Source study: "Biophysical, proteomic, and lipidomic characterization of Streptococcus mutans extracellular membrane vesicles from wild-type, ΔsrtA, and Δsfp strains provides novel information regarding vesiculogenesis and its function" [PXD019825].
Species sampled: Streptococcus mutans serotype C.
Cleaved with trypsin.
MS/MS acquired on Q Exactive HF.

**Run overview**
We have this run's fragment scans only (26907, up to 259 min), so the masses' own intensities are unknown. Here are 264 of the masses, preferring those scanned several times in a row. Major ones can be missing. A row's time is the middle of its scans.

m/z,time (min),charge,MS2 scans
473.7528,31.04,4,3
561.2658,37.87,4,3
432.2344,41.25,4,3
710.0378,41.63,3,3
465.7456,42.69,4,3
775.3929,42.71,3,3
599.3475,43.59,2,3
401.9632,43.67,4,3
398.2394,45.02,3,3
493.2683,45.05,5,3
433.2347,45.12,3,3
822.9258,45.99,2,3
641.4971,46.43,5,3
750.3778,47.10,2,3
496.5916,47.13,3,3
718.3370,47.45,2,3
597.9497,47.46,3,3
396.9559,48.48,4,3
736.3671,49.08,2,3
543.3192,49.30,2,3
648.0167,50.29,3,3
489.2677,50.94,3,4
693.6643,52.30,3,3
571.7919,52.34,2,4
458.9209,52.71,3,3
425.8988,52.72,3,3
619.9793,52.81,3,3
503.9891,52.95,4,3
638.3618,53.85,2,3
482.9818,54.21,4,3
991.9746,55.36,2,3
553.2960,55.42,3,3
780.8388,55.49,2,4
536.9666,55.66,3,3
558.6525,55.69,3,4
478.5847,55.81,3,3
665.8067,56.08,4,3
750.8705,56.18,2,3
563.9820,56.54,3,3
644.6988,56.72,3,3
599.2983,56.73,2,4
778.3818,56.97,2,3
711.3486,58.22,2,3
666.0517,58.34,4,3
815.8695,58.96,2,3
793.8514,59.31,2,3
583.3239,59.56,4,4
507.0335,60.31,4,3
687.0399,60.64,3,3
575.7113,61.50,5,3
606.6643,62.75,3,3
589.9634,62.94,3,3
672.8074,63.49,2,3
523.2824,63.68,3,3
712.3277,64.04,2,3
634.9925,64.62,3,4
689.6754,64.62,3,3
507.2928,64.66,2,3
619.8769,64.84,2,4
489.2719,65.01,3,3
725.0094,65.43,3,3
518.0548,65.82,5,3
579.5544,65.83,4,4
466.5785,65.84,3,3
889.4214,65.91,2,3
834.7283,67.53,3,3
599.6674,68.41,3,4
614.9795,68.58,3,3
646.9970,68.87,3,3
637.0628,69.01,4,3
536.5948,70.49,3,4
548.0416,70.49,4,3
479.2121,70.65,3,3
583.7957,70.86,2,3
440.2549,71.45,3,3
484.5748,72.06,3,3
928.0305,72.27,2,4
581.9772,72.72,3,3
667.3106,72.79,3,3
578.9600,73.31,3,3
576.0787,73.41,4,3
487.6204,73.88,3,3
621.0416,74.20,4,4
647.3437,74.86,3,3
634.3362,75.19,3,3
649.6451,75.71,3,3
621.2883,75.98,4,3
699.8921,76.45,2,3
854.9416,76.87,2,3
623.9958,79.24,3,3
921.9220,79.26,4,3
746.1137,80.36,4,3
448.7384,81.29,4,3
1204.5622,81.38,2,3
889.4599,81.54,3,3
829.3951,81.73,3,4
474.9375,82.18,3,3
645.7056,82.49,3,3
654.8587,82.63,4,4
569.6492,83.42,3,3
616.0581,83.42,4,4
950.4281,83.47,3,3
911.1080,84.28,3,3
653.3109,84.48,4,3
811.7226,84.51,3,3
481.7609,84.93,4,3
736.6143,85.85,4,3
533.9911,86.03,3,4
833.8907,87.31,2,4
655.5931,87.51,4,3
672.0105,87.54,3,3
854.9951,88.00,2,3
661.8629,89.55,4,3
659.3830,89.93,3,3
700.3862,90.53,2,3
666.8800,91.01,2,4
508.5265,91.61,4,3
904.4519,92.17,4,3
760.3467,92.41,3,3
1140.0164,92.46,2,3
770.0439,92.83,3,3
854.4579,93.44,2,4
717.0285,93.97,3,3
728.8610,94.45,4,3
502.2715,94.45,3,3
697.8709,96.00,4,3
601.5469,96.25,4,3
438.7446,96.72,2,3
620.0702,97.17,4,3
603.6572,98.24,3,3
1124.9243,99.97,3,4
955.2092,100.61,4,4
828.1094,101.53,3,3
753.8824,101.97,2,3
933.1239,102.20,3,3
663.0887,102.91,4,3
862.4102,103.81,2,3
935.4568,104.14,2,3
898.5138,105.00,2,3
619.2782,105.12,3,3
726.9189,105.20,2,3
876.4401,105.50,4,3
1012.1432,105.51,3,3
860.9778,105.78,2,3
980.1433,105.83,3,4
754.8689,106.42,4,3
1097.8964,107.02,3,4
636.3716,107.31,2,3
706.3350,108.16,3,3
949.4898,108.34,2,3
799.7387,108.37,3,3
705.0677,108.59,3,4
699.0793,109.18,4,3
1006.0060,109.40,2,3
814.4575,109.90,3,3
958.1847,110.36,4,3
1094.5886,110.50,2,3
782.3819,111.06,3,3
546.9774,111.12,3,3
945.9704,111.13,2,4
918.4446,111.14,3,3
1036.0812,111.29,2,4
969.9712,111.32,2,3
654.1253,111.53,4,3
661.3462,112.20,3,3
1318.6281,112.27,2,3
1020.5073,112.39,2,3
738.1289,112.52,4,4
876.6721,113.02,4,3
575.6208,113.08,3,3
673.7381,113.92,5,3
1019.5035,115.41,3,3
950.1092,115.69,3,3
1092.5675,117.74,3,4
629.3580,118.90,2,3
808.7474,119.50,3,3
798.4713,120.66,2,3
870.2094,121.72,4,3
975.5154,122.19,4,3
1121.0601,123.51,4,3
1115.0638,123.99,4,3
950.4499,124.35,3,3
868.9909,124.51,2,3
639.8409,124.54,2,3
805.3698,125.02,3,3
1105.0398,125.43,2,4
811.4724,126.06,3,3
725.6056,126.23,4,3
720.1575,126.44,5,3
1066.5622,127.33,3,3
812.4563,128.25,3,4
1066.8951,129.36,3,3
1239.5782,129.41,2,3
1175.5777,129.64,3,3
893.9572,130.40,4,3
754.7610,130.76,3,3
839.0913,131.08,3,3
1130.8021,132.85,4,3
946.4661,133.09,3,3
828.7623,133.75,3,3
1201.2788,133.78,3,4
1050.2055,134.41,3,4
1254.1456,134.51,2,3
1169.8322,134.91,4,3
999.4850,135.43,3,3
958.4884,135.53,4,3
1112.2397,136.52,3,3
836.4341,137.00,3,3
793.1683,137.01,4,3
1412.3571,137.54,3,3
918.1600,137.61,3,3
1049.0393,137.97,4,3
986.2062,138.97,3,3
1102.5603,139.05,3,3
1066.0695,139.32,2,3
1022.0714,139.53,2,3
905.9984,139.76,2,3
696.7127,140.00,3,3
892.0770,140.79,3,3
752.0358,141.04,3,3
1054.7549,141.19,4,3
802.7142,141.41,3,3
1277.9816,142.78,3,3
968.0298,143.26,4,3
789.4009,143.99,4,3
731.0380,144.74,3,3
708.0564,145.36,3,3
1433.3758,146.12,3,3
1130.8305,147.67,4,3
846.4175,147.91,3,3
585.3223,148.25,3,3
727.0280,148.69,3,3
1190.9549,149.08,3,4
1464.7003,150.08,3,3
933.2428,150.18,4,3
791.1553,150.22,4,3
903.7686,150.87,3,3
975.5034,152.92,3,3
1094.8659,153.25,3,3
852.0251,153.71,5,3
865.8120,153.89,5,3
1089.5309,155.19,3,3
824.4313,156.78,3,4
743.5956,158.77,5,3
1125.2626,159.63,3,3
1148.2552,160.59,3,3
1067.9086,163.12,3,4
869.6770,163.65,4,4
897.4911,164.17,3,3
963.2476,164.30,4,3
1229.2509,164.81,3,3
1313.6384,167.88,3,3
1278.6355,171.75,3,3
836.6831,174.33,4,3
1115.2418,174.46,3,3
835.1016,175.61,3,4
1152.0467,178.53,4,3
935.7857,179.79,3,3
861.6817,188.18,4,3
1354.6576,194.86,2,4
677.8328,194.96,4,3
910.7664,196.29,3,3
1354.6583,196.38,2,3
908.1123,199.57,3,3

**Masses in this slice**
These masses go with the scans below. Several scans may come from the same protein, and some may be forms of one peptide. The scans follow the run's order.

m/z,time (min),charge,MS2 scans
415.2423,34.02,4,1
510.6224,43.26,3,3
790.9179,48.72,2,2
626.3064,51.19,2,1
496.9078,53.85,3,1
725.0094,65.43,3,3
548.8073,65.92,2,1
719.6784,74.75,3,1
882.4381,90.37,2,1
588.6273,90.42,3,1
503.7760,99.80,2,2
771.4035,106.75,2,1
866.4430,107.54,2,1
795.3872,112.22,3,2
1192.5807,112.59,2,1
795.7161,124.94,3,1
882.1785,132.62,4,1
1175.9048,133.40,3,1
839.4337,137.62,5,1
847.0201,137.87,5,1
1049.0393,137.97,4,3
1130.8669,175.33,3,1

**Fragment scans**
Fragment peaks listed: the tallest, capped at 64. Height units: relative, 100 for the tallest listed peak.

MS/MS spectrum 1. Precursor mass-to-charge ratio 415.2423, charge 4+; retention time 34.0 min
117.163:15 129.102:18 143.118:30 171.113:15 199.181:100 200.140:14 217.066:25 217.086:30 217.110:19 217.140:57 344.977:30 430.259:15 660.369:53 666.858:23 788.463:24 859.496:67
Assignments:
m/z 660.37: y5
m/z 788.46: y6
m/z 859.50: y7
m/z 430.26: y7 2+
m/z 666.86: y12 2+
m/z 129.10: y1-H2O
m/z 200.14: y3-NH3 2+
m/z 199.18: a2
m/z 143.12: internal VA-CO
m/z 171.11: internal VA
Candidates, best first: {"IIVASDTVAKDELRK": "probable, 90%"}

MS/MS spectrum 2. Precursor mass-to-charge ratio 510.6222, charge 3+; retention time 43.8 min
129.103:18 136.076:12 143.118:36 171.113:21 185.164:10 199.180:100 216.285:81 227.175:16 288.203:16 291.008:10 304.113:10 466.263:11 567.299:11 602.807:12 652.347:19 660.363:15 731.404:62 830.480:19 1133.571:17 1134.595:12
Relative to scan 1, the neutral mass is about 128.10 Da lighter. Shifted by that mass, divided by the ion's charge: scan 1's y6 to 660.36 (y5 here), y7 to 731.40 (y6 here), y12 2+ to 602.81 (y11 2+ here).
Assignments:
m/z 288.20: y2
m/z 660.36: y5
m/z 731.40: y6
m/z 830.48: y7
m/z 466.26: y8 2+
m/z 1133.57: y10
m/z 567.30: y10 2+
m/z 602.81: y11 2+
m/z 652.35: y12 2+
m/z 227.18: b2
m/z 199.18: a2
m/z 143.12: internal VA-CO
m/z 171.11: internal VA
m/z 304.11: internal SDT
Candidates, best first: {"IIVASDTVAKDELR": "secure, 99%"}

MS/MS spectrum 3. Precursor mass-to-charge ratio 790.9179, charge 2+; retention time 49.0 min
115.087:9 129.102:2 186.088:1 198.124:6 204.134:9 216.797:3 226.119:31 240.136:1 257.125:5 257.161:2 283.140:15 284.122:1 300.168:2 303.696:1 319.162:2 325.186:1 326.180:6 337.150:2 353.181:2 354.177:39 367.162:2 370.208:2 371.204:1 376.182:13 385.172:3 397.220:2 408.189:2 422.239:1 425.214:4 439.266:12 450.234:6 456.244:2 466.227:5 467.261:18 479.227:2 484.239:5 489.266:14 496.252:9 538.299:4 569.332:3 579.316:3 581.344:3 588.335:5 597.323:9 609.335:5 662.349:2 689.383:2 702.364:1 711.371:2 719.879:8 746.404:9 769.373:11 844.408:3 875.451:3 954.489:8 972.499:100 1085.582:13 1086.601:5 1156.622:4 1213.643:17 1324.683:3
Assignments:
m/z 204.13: y2
m/z 319.16: y3
m/z 376.18: y4
m/z 489.27: y5
m/z 588.34: y6
m/z 689.38: y7
m/z 746.40: y8
m/z 875.45: y9
m/z 972.50: y10
m/z 1085.58: y11
m/z 1156.62: y12
m/z 1213.64: y13
m/z 719.88: y15 2+
m/z 240.14: b3
m/z 425.21: b5
m/z 496.25: b6
m/z 609.34: b7
m/z 129.10: y1-H2O
m/z 954.49: y10-H2O
m/z 1324.68: y14-NH3
m/z 662.35: y14-H2O 2+
m/z 711.37: y15-NH3 2+
m/z 408.19: b5-NH3
m/z 479.23: b6-NH3
m/z 115.09: a2
m/z 397.22: a5
m/z 581.34: a7
m/z 186.09: internal QG
m/z 198.12: internal PQ-CO
m/z 226.12: internal PQ
m/z 257.13: internal QGA
m/z 283.14: internal PQG
m/z 284.12: internal PEG
m/z 354.18: internal APQG
m/z 370.21: internal QGAI
m/z 385.17: internal PEGT
m/z 467.26: internal PQGAI
m/z 484.24: internal PEGTV
m/z 597.32: internal PEGTVI
Candidates, best first: {"AAPQGAIPEGTVIGDGK": "secure, 99%"}

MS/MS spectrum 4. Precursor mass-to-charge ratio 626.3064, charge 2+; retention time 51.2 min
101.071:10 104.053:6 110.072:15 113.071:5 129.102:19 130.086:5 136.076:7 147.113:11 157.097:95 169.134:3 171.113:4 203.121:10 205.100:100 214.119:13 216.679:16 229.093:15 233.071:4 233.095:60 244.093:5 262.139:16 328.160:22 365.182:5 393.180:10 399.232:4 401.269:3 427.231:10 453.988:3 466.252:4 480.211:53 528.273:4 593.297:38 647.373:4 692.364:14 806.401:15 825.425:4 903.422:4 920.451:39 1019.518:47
Assignments:
m/z 147.11: y1
m/z 262.14: y2
m/z 393.18: y3
m/z 480.21: y4
m/z 593.30: y5
m/z 692.36: y6
m/z 806.40: y7
m/z 920.45: y8
m/z 1019.52: y9
m/z 233.10: b2
m/z 129.10: y1-H2O
m/z 130.09: y1-NH3
m/z 903.42: y8-NH3
m/z 205.10: a2
m/z 214.12: internal VN
m/z 229.09: internal NN
m/z 328.16: internal VNN
m/z 427.23: internal VNNV
m/z 104.05: immonium M
Candidates, best first: {"TMVNNVISMDK": "secure, 99%"}

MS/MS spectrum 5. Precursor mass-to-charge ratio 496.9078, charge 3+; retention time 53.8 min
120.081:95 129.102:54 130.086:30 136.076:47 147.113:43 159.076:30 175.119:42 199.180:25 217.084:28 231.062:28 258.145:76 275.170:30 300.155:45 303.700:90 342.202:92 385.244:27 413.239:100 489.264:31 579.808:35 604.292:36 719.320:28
Assignments:
m/z 147.11: y1
m/z 275.17: y2
m/z 489.26: y4
m/z 604.29: y5
m/z 719.32: y6
m/z 342.20: b3
m/z 413.24: b4
m/z 129.10: y1-H2O
m/z 130.09: y1-NH3
m/z 258.15: y2-NH3
m/z 199.18: a2
m/z 385.24: a4
m/z 231.06: internal DD
m/z 300.16: internal IDA
Candidates, best first: {"LIDALEDDDDVQK": "secure, 99%"}

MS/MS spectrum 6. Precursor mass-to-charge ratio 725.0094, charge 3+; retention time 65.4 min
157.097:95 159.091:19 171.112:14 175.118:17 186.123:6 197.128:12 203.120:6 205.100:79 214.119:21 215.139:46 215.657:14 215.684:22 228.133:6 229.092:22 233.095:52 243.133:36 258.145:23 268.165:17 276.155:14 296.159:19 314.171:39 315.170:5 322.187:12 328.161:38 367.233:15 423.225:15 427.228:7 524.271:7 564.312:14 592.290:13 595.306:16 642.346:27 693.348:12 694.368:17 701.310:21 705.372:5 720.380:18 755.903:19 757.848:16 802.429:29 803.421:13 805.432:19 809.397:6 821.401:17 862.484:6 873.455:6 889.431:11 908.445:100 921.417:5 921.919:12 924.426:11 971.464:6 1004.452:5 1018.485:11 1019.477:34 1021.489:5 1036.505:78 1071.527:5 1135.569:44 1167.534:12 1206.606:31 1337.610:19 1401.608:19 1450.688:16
Assignments:
m/z 276.16: y2
m/z 423.23: y3
m/z 524.27: y4
m/z 595.31: y5
m/z 694.37: y6
m/z 809.40: y7
m/z 924.43: y8
m/z 1167.53: y10
m/z 1401.61: y12
m/z 701.31: y12 2+
m/z 757.85: y13 2+
m/z 921.42: y16 2+
m/z 1036.51: y18 2+
m/z 233.10: b2
m/z 258.15: y2-H2O
m/z 1337.61: y12-CH4SO
m/z 889.43: y16-CH4SO 2+
m/z 205.10: a2
m/z 328.16: internal VNN
m/z 427.23: internal VNNV
m/z 921.92: y16 2+ isotope
Candidates, best first: {"TMVNNVISM[+15.9949]DKDDVATFEK": "secure, 99%"}
Probably mixed in: ELAVQSQEELFR, 2+, precursor 724.87. Ions: y1 175.12, b2 243.13, b3 314.17, y2 322.19, y4 564.31, y7 908.45, y9 1135.57, y10 1206.61

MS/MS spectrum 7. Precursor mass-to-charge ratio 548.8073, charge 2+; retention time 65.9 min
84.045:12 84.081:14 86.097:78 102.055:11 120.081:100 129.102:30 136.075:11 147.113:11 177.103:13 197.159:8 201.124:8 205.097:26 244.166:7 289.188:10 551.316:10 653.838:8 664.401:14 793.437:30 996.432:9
Assignments:
m/z 147.11: y1
m/z 289.19: y3
m/z 551.32: y5
m/z 664.40: y6
m/z 793.44: y7
m/z 205.10: b2
m/z 129.10: y1-H2O
m/z 201.12: y2-NH3
m/z 177.10: a2
m/z 84.05: immonium E-H2O
m/z 84.08: immonium K-NH3
m/z 86.10: immonium L/I
m/z 102.06: immonium E
m/z 120.08: immonium F
m/z 136.08: immonium Y
Candidates, best first: {"FGVEIYVAAK": "secure, 99%"}

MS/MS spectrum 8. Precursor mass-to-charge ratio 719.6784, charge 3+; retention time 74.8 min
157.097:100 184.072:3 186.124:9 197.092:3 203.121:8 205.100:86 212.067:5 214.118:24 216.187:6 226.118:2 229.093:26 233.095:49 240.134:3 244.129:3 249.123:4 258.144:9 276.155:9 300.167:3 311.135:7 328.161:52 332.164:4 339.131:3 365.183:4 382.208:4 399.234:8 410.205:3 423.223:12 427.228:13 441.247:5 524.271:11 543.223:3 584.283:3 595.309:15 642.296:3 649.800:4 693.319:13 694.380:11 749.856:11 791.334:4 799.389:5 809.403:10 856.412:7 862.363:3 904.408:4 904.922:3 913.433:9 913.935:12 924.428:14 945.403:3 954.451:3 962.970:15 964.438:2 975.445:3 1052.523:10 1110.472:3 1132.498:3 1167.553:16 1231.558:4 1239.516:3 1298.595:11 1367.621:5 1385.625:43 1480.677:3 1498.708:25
Compared with scan 6, the neutral mass is about 15.99 Da lighter. Recurring here: that scan's y2, y3, y4, y5, y6, y7, y8 and y10. Shifted by that mass, divided by the ion's charge: scan 6's y12 to 1385.63, y12 2+ to 693.32, y13 2+ to 749.86, y16 2+ to 913.43.
Assignments:
m/z 276.16: y2
m/z 423.22: y3
m/z 524.27: y4
m/z 595.31: y5
m/z 694.38: y6
m/z 809.40: y7
m/z 924.43: y8
m/z 1052.52: y9
m/z 1167.55: y10
m/z 584.28: y10 2+
m/z 1298.60: y11
m/z 649.80: y11 2+
m/z 1385.63: y12
m/z 693.32: y12 2+
m/z 1498.71: y13
m/z 749.86: y13 2+
m/z 799.39: y14 2+
m/z 856.41: y15 2+
m/z 913.43: y16 2+
m/z 962.97: y17 2+
m/z 233.10: b2
m/z 332.16: b3
m/z 258.14: y2-H2O
m/z 1367.62: y12-H2O
m/z 904.92: y16-NH3 2+
m/z 954.45: y17-NH3 2+
m/z 543.22: b5-NH3
m/z 642.30: b6-NH3
m/z 205.10: a2
m/z 186.12: internal VN-CO
m/z 214.12: internal VN
m/z 229.09: internal NN
m/z 244.13: internal DK
m/z 249.12: internal TF
m/z 328.16: internal VNN
m/z 427.23: internal VNNV
m/z 441.25: internal NNVI
m/z 913.94: y16 2+ isotope
Candidates, best first: {"TMVNNVISMDKDDVATFEK": "secure, 99%"}

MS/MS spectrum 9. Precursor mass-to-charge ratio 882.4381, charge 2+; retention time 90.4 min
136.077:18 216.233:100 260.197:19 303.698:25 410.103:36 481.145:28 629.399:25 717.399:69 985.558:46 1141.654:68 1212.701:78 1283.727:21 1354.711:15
Assignments:
m/z 260.20: y2
m/z 629.40: y6
m/z 985.56: y9
m/z 1141.65: y11
m/z 1212.70: y12
m/z 1283.73: y13
m/z 410.10: b3
m/z 481.15: b4
Candidates, best first: {"M[+15.9949]M[+15.9949]DAAAGVEQVAANIIK": "probable, 90%"}

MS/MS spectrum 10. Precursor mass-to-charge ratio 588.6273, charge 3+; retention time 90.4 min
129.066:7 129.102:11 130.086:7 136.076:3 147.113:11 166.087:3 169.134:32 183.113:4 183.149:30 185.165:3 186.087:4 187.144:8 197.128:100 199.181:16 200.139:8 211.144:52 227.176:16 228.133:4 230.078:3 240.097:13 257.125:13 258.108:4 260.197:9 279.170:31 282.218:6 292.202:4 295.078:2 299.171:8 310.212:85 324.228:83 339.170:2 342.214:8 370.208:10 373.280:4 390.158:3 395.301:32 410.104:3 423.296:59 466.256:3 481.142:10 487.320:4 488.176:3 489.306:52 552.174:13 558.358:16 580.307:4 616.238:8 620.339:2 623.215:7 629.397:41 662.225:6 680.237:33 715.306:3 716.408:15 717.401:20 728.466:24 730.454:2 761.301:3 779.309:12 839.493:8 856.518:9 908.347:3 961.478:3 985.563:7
The same neutral mass as scan 9, at another charge and at about the same time. Shared peaks include scan 9's b3, b4, y2, y6 and y9.
Assignments:
m/z 147.11: y1
m/z 260.20: y2
m/z 373.28: y3
m/z 187.14: y3 2+
m/z 487.32: y4
m/z 558.36: y5
m/z 629.40: y6
m/z 728.47: y7
m/z 856.52: y8
m/z 985.56: y9
m/z 295.08: b2
m/z 410.10: b3
m/z 481.14: b4
m/z 552.17: b5
m/z 623.22: b6
m/z 680.24: b7
m/z 779.31: b8
m/z 908.35: b9
m/z 129.10: y1-H2O
m/z 130.09: y1-NH3
m/z 839.49: y8-NH3
m/z 616.24: b7-CH4SO
m/z 662.23: b7-H2O
m/z 715.31: b8-CH4SO
m/z 761.30: b8-H2O
m/z 228.13: internal AGV
m/z 257.13: internal AAN
m/z 258.11: internal DAA
m/z 299.17: internal QVA
m/z 370.21: internal QVAA
Candidates, best first: {"M[+15.9949]M[+15.9949]DAAAGVEQVAANIIK": "secure, 99%"}

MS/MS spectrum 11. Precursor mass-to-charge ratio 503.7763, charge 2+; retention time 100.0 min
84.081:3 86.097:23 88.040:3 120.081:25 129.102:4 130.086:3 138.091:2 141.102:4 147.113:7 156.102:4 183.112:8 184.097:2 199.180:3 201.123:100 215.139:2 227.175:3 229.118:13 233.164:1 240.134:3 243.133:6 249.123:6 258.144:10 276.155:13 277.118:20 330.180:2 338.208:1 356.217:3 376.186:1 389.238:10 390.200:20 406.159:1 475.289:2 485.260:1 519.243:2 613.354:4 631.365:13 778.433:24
Assignments:
m/z 147.11: y1
m/z 276.16: y2
m/z 389.24: y3
m/z 631.37: y5
m/z 778.43: y6
m/z 229.12: b2
m/z 376.19: b3
m/z 129.10: y1-H2O
m/z 130.09: y1-NH3
m/z 258.14: y2-H2O
m/z 613.35: y5-H2O
m/z 88.04: a1
m/z 201.12: a2
m/z 199.18: internal LI-CO
m/z 215.14: internal EL-CO
m/z 227.18: internal LI
m/z 243.13: internal EL
m/z 249.12: internal FE-CO
m/z 277.12: internal FE
m/z 338.21: internal ELI-H2O
m/z 356.22: internal ELI
m/z 390.20: internal LFE
m/z 485.26: internal ELIE
m/z 84.08: immonium K-NH3
m/z 86.10: immonium L/I
m/z 120.08: immonium F
Candidates, best first: {"DLFELIEK": "secure, 99%"}

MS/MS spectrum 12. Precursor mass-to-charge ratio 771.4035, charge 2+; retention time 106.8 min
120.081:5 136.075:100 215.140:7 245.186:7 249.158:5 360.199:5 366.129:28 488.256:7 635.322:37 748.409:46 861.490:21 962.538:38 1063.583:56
Assignments:
m/z 360.20: y3
m/z 488.26: y4
m/z 635.32: y5
m/z 748.41: y6
m/z 861.49: y7
m/z 962.54: y8
m/z 1063.58: y9
m/z 366.13: b3
m/z 215.14: internal LT
m/z 120.08: immonium F
m/z 136.08: immonium Y
Candidates, best first: {"SDYLTTLLFQANR": "secure, 99%"}

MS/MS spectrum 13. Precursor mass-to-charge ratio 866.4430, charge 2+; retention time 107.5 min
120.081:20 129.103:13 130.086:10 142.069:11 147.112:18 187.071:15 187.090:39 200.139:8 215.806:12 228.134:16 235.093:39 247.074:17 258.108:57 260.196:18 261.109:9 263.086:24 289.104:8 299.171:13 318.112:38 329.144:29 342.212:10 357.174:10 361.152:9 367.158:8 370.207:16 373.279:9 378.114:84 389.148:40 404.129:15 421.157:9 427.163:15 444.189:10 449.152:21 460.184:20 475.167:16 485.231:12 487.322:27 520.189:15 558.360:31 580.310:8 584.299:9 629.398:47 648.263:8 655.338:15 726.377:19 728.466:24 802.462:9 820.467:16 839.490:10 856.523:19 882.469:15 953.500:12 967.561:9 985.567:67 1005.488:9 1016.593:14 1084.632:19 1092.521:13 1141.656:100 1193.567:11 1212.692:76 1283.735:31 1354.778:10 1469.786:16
Compared with scan 10, this peptide measures about 31.99 Da lighter. Recurring here: scan 10's y2, y3, y4, y5, y6, y7, y8 and y9. Moved by the same mass: scan 10's b2 to 263.09, b3 to 378.11, b4 to 449.15, b5 to 520.19.
Assignments:
m/z 147.11: y1
m/z 260.20: y2
m/z 373.28: y3
m/z 487.32: y4
m/z 558.36: y5
m/z 629.40: y6
m/z 728.47: y7
m/z 856.52: y8
m/z 985.57: y9
m/z 1084.63: y10
m/z 1141.66: y11
m/z 1212.69: y12
m/z 1283.74: y13
m/z 1354.78: y14
m/z 1469.79: y15
m/z 263.09: b2
m/z 378.11: b3
m/z 449.15: b4
m/z 520.19: b5
m/z 129.10: y1-H2O
m/z 130.09: y1-NH3
m/z 839.49: y8-NH3
m/z 967.56: y9-H2O
m/z 235.09: a2
m/z 421.16: a4
m/z 187.07: internal DA
m/z 247.07: internal MD
m/z 258.11: internal EQ
m/z 299.17: internal QVA
m/z 318.11: internal MDA
m/z 329.14: internal DAAA
m/z 357.17: internal VEQ
m/z 370.21: internal QVAA
m/z 389.15: internal MDAA
Candidates, best first: {"MMDAAAGVEQVAANIIK": "secure, 99%"}
Probably mixed in: NLGIHIATPVFDGATSDDLWETVK, 3+, precursor 867.11. Ions: b2 228.13, b8 820.47, y8 1005.49, b10 1016.59, y9 1092.52, y10 1193.57

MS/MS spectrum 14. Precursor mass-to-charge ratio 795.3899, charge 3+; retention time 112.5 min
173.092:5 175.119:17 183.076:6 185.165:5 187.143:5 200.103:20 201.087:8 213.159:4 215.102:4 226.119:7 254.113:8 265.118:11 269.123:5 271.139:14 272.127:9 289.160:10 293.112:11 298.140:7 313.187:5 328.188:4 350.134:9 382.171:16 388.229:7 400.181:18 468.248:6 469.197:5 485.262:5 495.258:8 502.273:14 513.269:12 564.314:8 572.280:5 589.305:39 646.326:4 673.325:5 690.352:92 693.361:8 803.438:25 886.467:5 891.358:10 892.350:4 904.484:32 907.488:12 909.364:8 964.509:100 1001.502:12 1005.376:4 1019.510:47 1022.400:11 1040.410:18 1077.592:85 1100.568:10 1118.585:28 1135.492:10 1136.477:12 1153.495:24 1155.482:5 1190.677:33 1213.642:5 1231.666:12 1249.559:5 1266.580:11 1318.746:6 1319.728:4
Assignments:
m/z 175.12: y1
m/z 289.16: y2
m/z 388.23: y3
m/z 502.27: y4
m/z 589.31: y5
m/z 690.35: y6
m/z 803.44: y7
m/z 904.48: y8
m/z 1019.51: y9
m/z 1118.59: y10
m/z 1231.67: y11
m/z 293.11: b2
m/z 350.13: b3
m/z 909.36: b9
m/z 1040.41: b10
m/z 1153.50: b11
m/z 1266.58: b12
m/z 572.28: y5-NH3
m/z 673.33: y6-NH3
m/z 886.47: y8-H2O
m/z 1001.50: y9-H2O
m/z 1100.57: y10-H2O
m/z 1213.64: y11-H2O
m/z 891.36: b9-H2O
m/z 892.35: b9-NH3
m/z 1022.40: b10-H2O
m/z 1135.49: b11-H2O
m/z 1136.48: b11-NH3
m/z 1249.56: b12-NH3
m/z 265.12: a2
m/z 185.17: internal IV-CO
m/z 213.16: internal IV
m/z 215.10: internal VD
m/z 269.12: internal GPN
m/z 328.19: internal IVD
Candidates, best first: {"YEGFGPNGSMIIVDTLTSNVNR": "secure, 99%"}

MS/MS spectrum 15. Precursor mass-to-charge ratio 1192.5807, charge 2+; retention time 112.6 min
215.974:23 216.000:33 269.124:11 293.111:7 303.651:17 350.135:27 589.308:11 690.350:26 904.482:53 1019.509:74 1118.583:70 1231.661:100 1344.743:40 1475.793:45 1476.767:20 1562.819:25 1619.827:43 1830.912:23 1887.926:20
Same neutral mass as scan 14, at another charge and at about the same time. The peaks in common include that scan's b2, b3, y5, y6, y8, y9, y10 and y11.
Assignments:
m/z 589.31: y5
m/z 690.35: y6
m/z 904.48: y8
m/z 1019.51: y9
m/z 1118.58: y10
m/z 1231.66: y11
m/z 1344.74: y12
m/z 1475.79: y13
m/z 1562.82: y14
m/z 1619.83: y15
m/z 1830.91: y17
m/z 1887.93: y18
m/z 293.11: b2
m/z 350.14: b3
m/z 269.12: internal GPN
Candidates, best first: {"YEGFGPNGSMIIVDTLTSNVNR": "secure, 99%"}

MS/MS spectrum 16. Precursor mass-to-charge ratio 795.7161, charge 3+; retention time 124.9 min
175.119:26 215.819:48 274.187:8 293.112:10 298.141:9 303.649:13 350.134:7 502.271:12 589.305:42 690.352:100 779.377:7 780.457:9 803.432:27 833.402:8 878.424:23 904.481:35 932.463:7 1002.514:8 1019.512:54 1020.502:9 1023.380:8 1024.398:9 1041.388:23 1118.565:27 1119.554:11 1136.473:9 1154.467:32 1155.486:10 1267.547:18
Against scan 14, this peptide measures about 0.98 Da heavier. Recurring here: that scan's y1, y4, y5, y6, y7, y8, y9 and y10. Moved by the same mass: that scan's b10 to 1041.39, b11 to 1154.47, b12 to 1267.55.
Assignments:
m/z 175.12: y1
m/z 502.27: y4
m/z 589.31: y5
m/z 690.35: y6
m/z 803.43: y7
m/z 904.48: y8
m/z 1019.51: y9
m/z 1118.57: y10
m/z 293.11: b2
m/z 350.13: b3
m/z 1041.39: b10
m/z 1154.47: b11
m/z 1267.55: b12
m/z 1023.38: b10-H2O
m/z 1136.47: b11-H2O
Candidates, best first: {"YEGFGPN[+0.9840]GSMIIVDTLTSNVNR": "probable, 90%"}

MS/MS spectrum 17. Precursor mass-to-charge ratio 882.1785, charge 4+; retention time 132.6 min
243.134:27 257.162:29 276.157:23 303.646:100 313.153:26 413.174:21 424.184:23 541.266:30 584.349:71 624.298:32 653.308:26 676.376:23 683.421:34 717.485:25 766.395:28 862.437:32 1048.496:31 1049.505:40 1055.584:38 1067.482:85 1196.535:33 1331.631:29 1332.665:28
Assignments:
m/z 276.16: y2
m/z 653.31: y5
m/z 766.40: y6
m/z 1067.48: y9
m/z 1196.54: y10
m/z 1331.63: b13
Candidates, best first: {"AGGVAEFQVTELEMIPQSEVTLEGEDLETFEK": "uncertain, 60%", "something unlisted": "uncertain, 40%"}

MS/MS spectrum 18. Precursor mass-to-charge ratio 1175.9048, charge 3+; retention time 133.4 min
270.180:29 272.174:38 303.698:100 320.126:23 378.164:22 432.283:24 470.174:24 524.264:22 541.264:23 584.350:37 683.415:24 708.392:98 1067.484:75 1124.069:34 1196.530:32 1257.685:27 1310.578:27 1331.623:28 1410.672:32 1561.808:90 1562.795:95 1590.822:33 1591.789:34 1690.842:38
Assignments:
m/z 524.26: y4
m/z 1067.48: y9
m/z 1196.53: y10
m/z 1410.67: y12
m/z 1331.62: b13
Candidates, best first: {"AGGVAEFQVTELEMIPQSEVTLEGEDLETFEK": "uncertain, 60%", "something unlisted": "uncertain, 40%"}

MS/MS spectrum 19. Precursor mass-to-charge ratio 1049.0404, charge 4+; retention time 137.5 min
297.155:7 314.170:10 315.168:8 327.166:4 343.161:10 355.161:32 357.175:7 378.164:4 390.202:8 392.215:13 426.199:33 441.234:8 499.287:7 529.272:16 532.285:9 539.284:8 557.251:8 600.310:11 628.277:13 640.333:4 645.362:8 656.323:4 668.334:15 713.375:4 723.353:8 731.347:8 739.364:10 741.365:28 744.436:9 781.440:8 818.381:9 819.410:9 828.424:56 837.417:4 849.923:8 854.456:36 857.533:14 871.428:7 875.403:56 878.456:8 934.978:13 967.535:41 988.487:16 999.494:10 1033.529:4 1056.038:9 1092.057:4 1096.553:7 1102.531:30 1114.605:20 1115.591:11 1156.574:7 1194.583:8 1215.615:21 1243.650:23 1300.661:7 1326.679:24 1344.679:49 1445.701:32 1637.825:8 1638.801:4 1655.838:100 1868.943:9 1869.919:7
Assignments:
m/z 392.22: y4
m/z 529.27: y5
m/z 600.31: y6
m/z 731.35: y7
m/z 818.38: y8
m/z 875.40: y9
m/z 988.49: y10
m/z 1102.53: y11
m/z 1215.62: y12
m/z 1445.70: y14
m/z 723.35: y14 2+
m/z 1655.84: y16
m/z 828.42: y16 2+
m/z 1868.94: y19
m/z 934.98: y19 2+
m/z 999.49: y20 2+
m/z 1056.04: y21 2+
m/z 557.25: b5
m/z 628.28: b6
m/z 741.37: b7
m/z 854.46: b8
m/z 967.54: b9
m/z 1114.61: b10
m/z 1243.65: b11
m/z 1344.68: b12
m/z 849.92: b15 2+
m/z 357.18: y7-H2O 2+
m/z 1637.83: y16-H2O
m/z 1638.80: y16-NH3
m/z 819.41: y16-H2O 2+
m/z 837.42: b8-NH3
m/z 1326.68: b12-H2O
m/z 1033.53: b19-NH3 2+
m/z 713.38: a7
m/z 314.17: internal EAL
m/z 327.17: internal TPQ
m/z 343.16: internal EGGV
m/z 355.16: internal PQE
m/z 378.16: internal FET
m/z 390.20: internal LFE
m/z 426.20: internal PQEA
m/z 441.23: internal PITE
m/z 539.28: internal PQEAL
Candidates, best first: {"FGNTHALILFETPQEALEAIEGGVPITELNIGSMAHSTGK": "secure, 99%"}

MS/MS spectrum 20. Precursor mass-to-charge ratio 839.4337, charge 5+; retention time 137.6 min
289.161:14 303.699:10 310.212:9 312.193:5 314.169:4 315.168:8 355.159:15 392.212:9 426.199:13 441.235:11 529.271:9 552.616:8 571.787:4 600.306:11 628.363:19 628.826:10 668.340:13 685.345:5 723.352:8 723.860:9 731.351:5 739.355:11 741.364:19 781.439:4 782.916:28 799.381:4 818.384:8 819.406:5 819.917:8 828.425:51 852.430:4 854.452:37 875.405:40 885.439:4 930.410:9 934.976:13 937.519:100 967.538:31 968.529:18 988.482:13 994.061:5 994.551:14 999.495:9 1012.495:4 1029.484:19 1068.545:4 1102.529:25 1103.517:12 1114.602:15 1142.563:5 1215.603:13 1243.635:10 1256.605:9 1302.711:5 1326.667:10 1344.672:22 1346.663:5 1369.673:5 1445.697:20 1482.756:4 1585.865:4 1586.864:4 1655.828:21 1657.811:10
Same neutral mass as scan 19, in a different charge state and at about the same time. Recurring here: that scan's y11, y12, y14, y14 2+, y16, y16 2+, y19 2+ and y20 2+.
Assignments:
m/z 392.21: y4
m/z 529.27: y5
m/z 600.31: y6
m/z 731.35: y7
m/z 818.38: y8
m/z 875.41: y9
m/z 988.48: y10
m/z 1102.53: y11
m/z 1215.60: y12
m/z 1445.70: y14
m/z 723.35: y14 2+
m/z 1655.83: y16
m/z 828.43: y16 2+
m/z 552.62: y16 3+
m/z 934.98: y19 2+
m/z 999.50: y20 2+
m/z 741.36: b7
m/z 854.45: b8
m/z 967.54: b9
m/z 1114.60: b10
m/z 1243.64: b11
m/z 1344.67: b12
m/z 885.44: b16 2+
m/z 819.41: y16-H2O 2+
m/z 819.92: y16-NH3 2+
m/z 1326.67: b12-H2O
m/z 310.21: internal VPI
m/z 312.19: internal PIT
m/z 314.17: internal EAL
m/z 355.16: internal PQE
m/z 426.20: internal PQEA
m/z 441.24: internal PITE
m/z 723.86: y14 2+ isotope
Candidates, best first: {"FGNTHALILFETPQEALEAIEGGVPITELNIGSMAHSTGK": "secure, 99%"}

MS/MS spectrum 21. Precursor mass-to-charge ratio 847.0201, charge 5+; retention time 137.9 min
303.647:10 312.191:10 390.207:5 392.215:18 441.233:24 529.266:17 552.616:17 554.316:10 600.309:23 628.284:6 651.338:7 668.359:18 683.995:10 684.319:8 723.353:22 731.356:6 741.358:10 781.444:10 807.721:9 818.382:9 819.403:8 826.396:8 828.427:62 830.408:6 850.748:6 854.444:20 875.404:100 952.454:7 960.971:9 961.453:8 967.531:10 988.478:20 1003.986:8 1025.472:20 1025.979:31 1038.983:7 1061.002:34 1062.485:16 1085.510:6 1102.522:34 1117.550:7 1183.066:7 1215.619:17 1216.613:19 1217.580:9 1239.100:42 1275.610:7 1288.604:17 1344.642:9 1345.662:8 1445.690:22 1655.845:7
Relative to scan 19, this peptide measures about 37.93 Da heavier. Shared peaks include that scan's y9, y10, y11, y12, y14, y14 2+, y16 and y16 2+.
Assignments:
m/z 392.22: y4
m/z 529.27: y5
m/z 600.31: y6
m/z 731.36: y7
m/z 818.38: y8
m/z 875.40: y9
m/z 988.48: y10
m/z 1102.52: y11
m/z 1215.62: y12
m/z 1344.64: y13
m/z 1445.69: y14
m/z 723.35: y14 2+
m/z 1655.85: y16
m/z 828.43: y16 2+
m/z 552.62: y16 3+
m/z 628.28: b6
m/z 741.36: b7
m/z 854.44: b8
m/z 967.53: b9
m/z 960.97: b17 2+
m/z 1025.47: b18 2+
m/z 1061.00: b19 2+
m/z 1117.55: b20 2+
m/z 1239.10: b23 2+
m/z 1288.60: b24 2+
m/z 1085.51: y11-NH3
m/z 819.40: y16-H2O 2+
m/z 952.45: b17-NH3 2+
m/z 312.19: internal PIT
m/z 441.23: internal PITE
m/z 554.32: internal PITEL
m/z 668.36: internal PITELN
m/z 1025.98: b18 2+ isotope
m/z 1216.61: y12 isotope
Candidates, best first: {"FGNTHALILFETPQEALEAIEGGVPITELNIGSMAHSTGK + a calcium ion in place of two protons (+37.947 Da) (site open)": "probable, 90%"}

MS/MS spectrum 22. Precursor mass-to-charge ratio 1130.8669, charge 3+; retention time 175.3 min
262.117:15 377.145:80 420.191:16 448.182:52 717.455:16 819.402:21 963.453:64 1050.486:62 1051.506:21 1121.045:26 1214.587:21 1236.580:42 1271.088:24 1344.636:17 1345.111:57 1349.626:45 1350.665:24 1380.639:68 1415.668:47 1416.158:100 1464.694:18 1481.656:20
Assignments:
m/z 819.40: y7
m/z 963.45: y9
m/z 1050.49: y10
m/z 1236.58: y11
m/z 1464.69: y13
m/z 1271.09: y23 2+
m/z 1344.64: y24 2+
m/z 1415.67: y26 2+
m/z 262.12: b2
m/z 377.15: b3
m/z 448.18: b4
m/z 1416.16: y26 2+ isotope
Candidates, best first: {"FNDAIAAFDADDEILVLADLWSGSPFNQASR with a sodium ion in place of a proton (+21.982 Da) (unlocalised)": "uncertain, 40%", "something unlisted": "uncertain, 60%"}

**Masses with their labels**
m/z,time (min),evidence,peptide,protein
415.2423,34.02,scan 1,IIVASDTVAKDELRK,PTS system mannose-specific EIIAB component (A0AAX1K2V9)
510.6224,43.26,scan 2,IIVASDTVAKDELR,PTS system mannose-specific EIIAB component (A0AAX1K2V9)
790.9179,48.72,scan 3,AAPQGAIPEGTVIGDGK,PTS system mannose-specific EIIAB component (A0AAX1K2V9)
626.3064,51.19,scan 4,TMVNNVISMDK,PTS system mannose-specific EIIAB component (A0AAX1K2V9)
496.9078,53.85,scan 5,LIDALEDDDDVQK,SMU_1789c
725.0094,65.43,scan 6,TMVNNVISM[+15.9949]DKDDVATFEK,PTS system mannose-specific EIIAB component (A0AAX1K2V9)
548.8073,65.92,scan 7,FGVEIYVAAK,SMU_1789c
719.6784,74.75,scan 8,TMVNNVISMDKDDVATFEK,PTS system mannose-specific EIIAB component (A0AAX1K2V9)
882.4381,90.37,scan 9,M[+15.9949]M[+15.9949]DAAAGVEQVAANIIK,PTS system mannose-specific EIIAB component (A0AAX1K2V9)
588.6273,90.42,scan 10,M[+15.9949]M[+15.9949]DAAAGVEQVAANIIK,PTS system mannose-specific EIIAB component (A0AAX1K2V9)
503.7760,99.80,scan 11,DLFELIEK,PTS system mannose-specific EIIAB component (A0AAX1K2V9)
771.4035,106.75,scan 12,SDYLTTLLFQANR,ftsQ
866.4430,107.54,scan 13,MMDAAAGVEQVAANIIK,PTS system mannose-specific EIIAB component (A0AAX1K2V9)
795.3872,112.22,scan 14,YEGFGPNGSMIIVDTLTSNVNR,SMU_1789c
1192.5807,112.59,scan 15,YEGFGPNGSMIIVDTLTSNVNR,SMU_1789c
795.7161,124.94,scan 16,YEGFGPN[+0.9840]GSMIIVDTLTSNVNR,SMU_1789c
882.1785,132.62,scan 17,AGGVAEFQVTELEMIPQSEVTLEGEDLETFEK (uncertain),"SMU_1789c, if the peptide is right"
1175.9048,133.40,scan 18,AGGVAEFQVTELEMIPQSEVTLEGEDLETFEK (uncertain),"SMU_1789c, if the peptide is right"
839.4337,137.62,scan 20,FGNTHALILFETPQEALEAIEGGVPITELNIGSMAHSTGK,PTS system mannose-specific EIIAB component (A0AAX1K2V9)
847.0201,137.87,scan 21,FGNTHALILFETPQEALEAIEGGVPITELNIGSMAHSTGK with a calcium ion in place of two protons (+37.947 Da) (unlocalised),PTS system mannose-specific EIIAB component (A0AAX1K2V9)
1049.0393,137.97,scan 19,FGNTHALILFETPQEALEAIEGGVPITELNIGSMAHSTGK,PTS system mannose-specific EIIAB component (A0AAX1K2V9)
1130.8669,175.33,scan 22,FNDAIAAFDADDEILVLADLWSGSPFNQASR + a sodium ion in place of a proton (+21.982 Da) (site open) (only a guess),"PTS system mannose-specific EIIAB component (A0AAX1K2V9), if the peptide is right"

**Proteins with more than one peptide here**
- Scans 1, 2, 3, 4, 6, 8, 9, 10, 11, 13, 19, 20 and 21: 8 peptides of PTS system mannose-specific EIIAB component (IGS65_009095, A0AAX1K2V9). These scans cover residues 108-124, 151-167, 197-211, 241-299 and 319-326 of its 330 residues. Scan 22 may belong here too.
- Scans 5, 7, 14, 15 and 16: 3 peptides of Probable transcriptional regulatory protein SMU_1789c (SMU_1789c, Q8DSJ4). These scans cover residues 26-35, 84-105 and 218-230 of its 238 residues. Scans 17 and 18 may belong here too.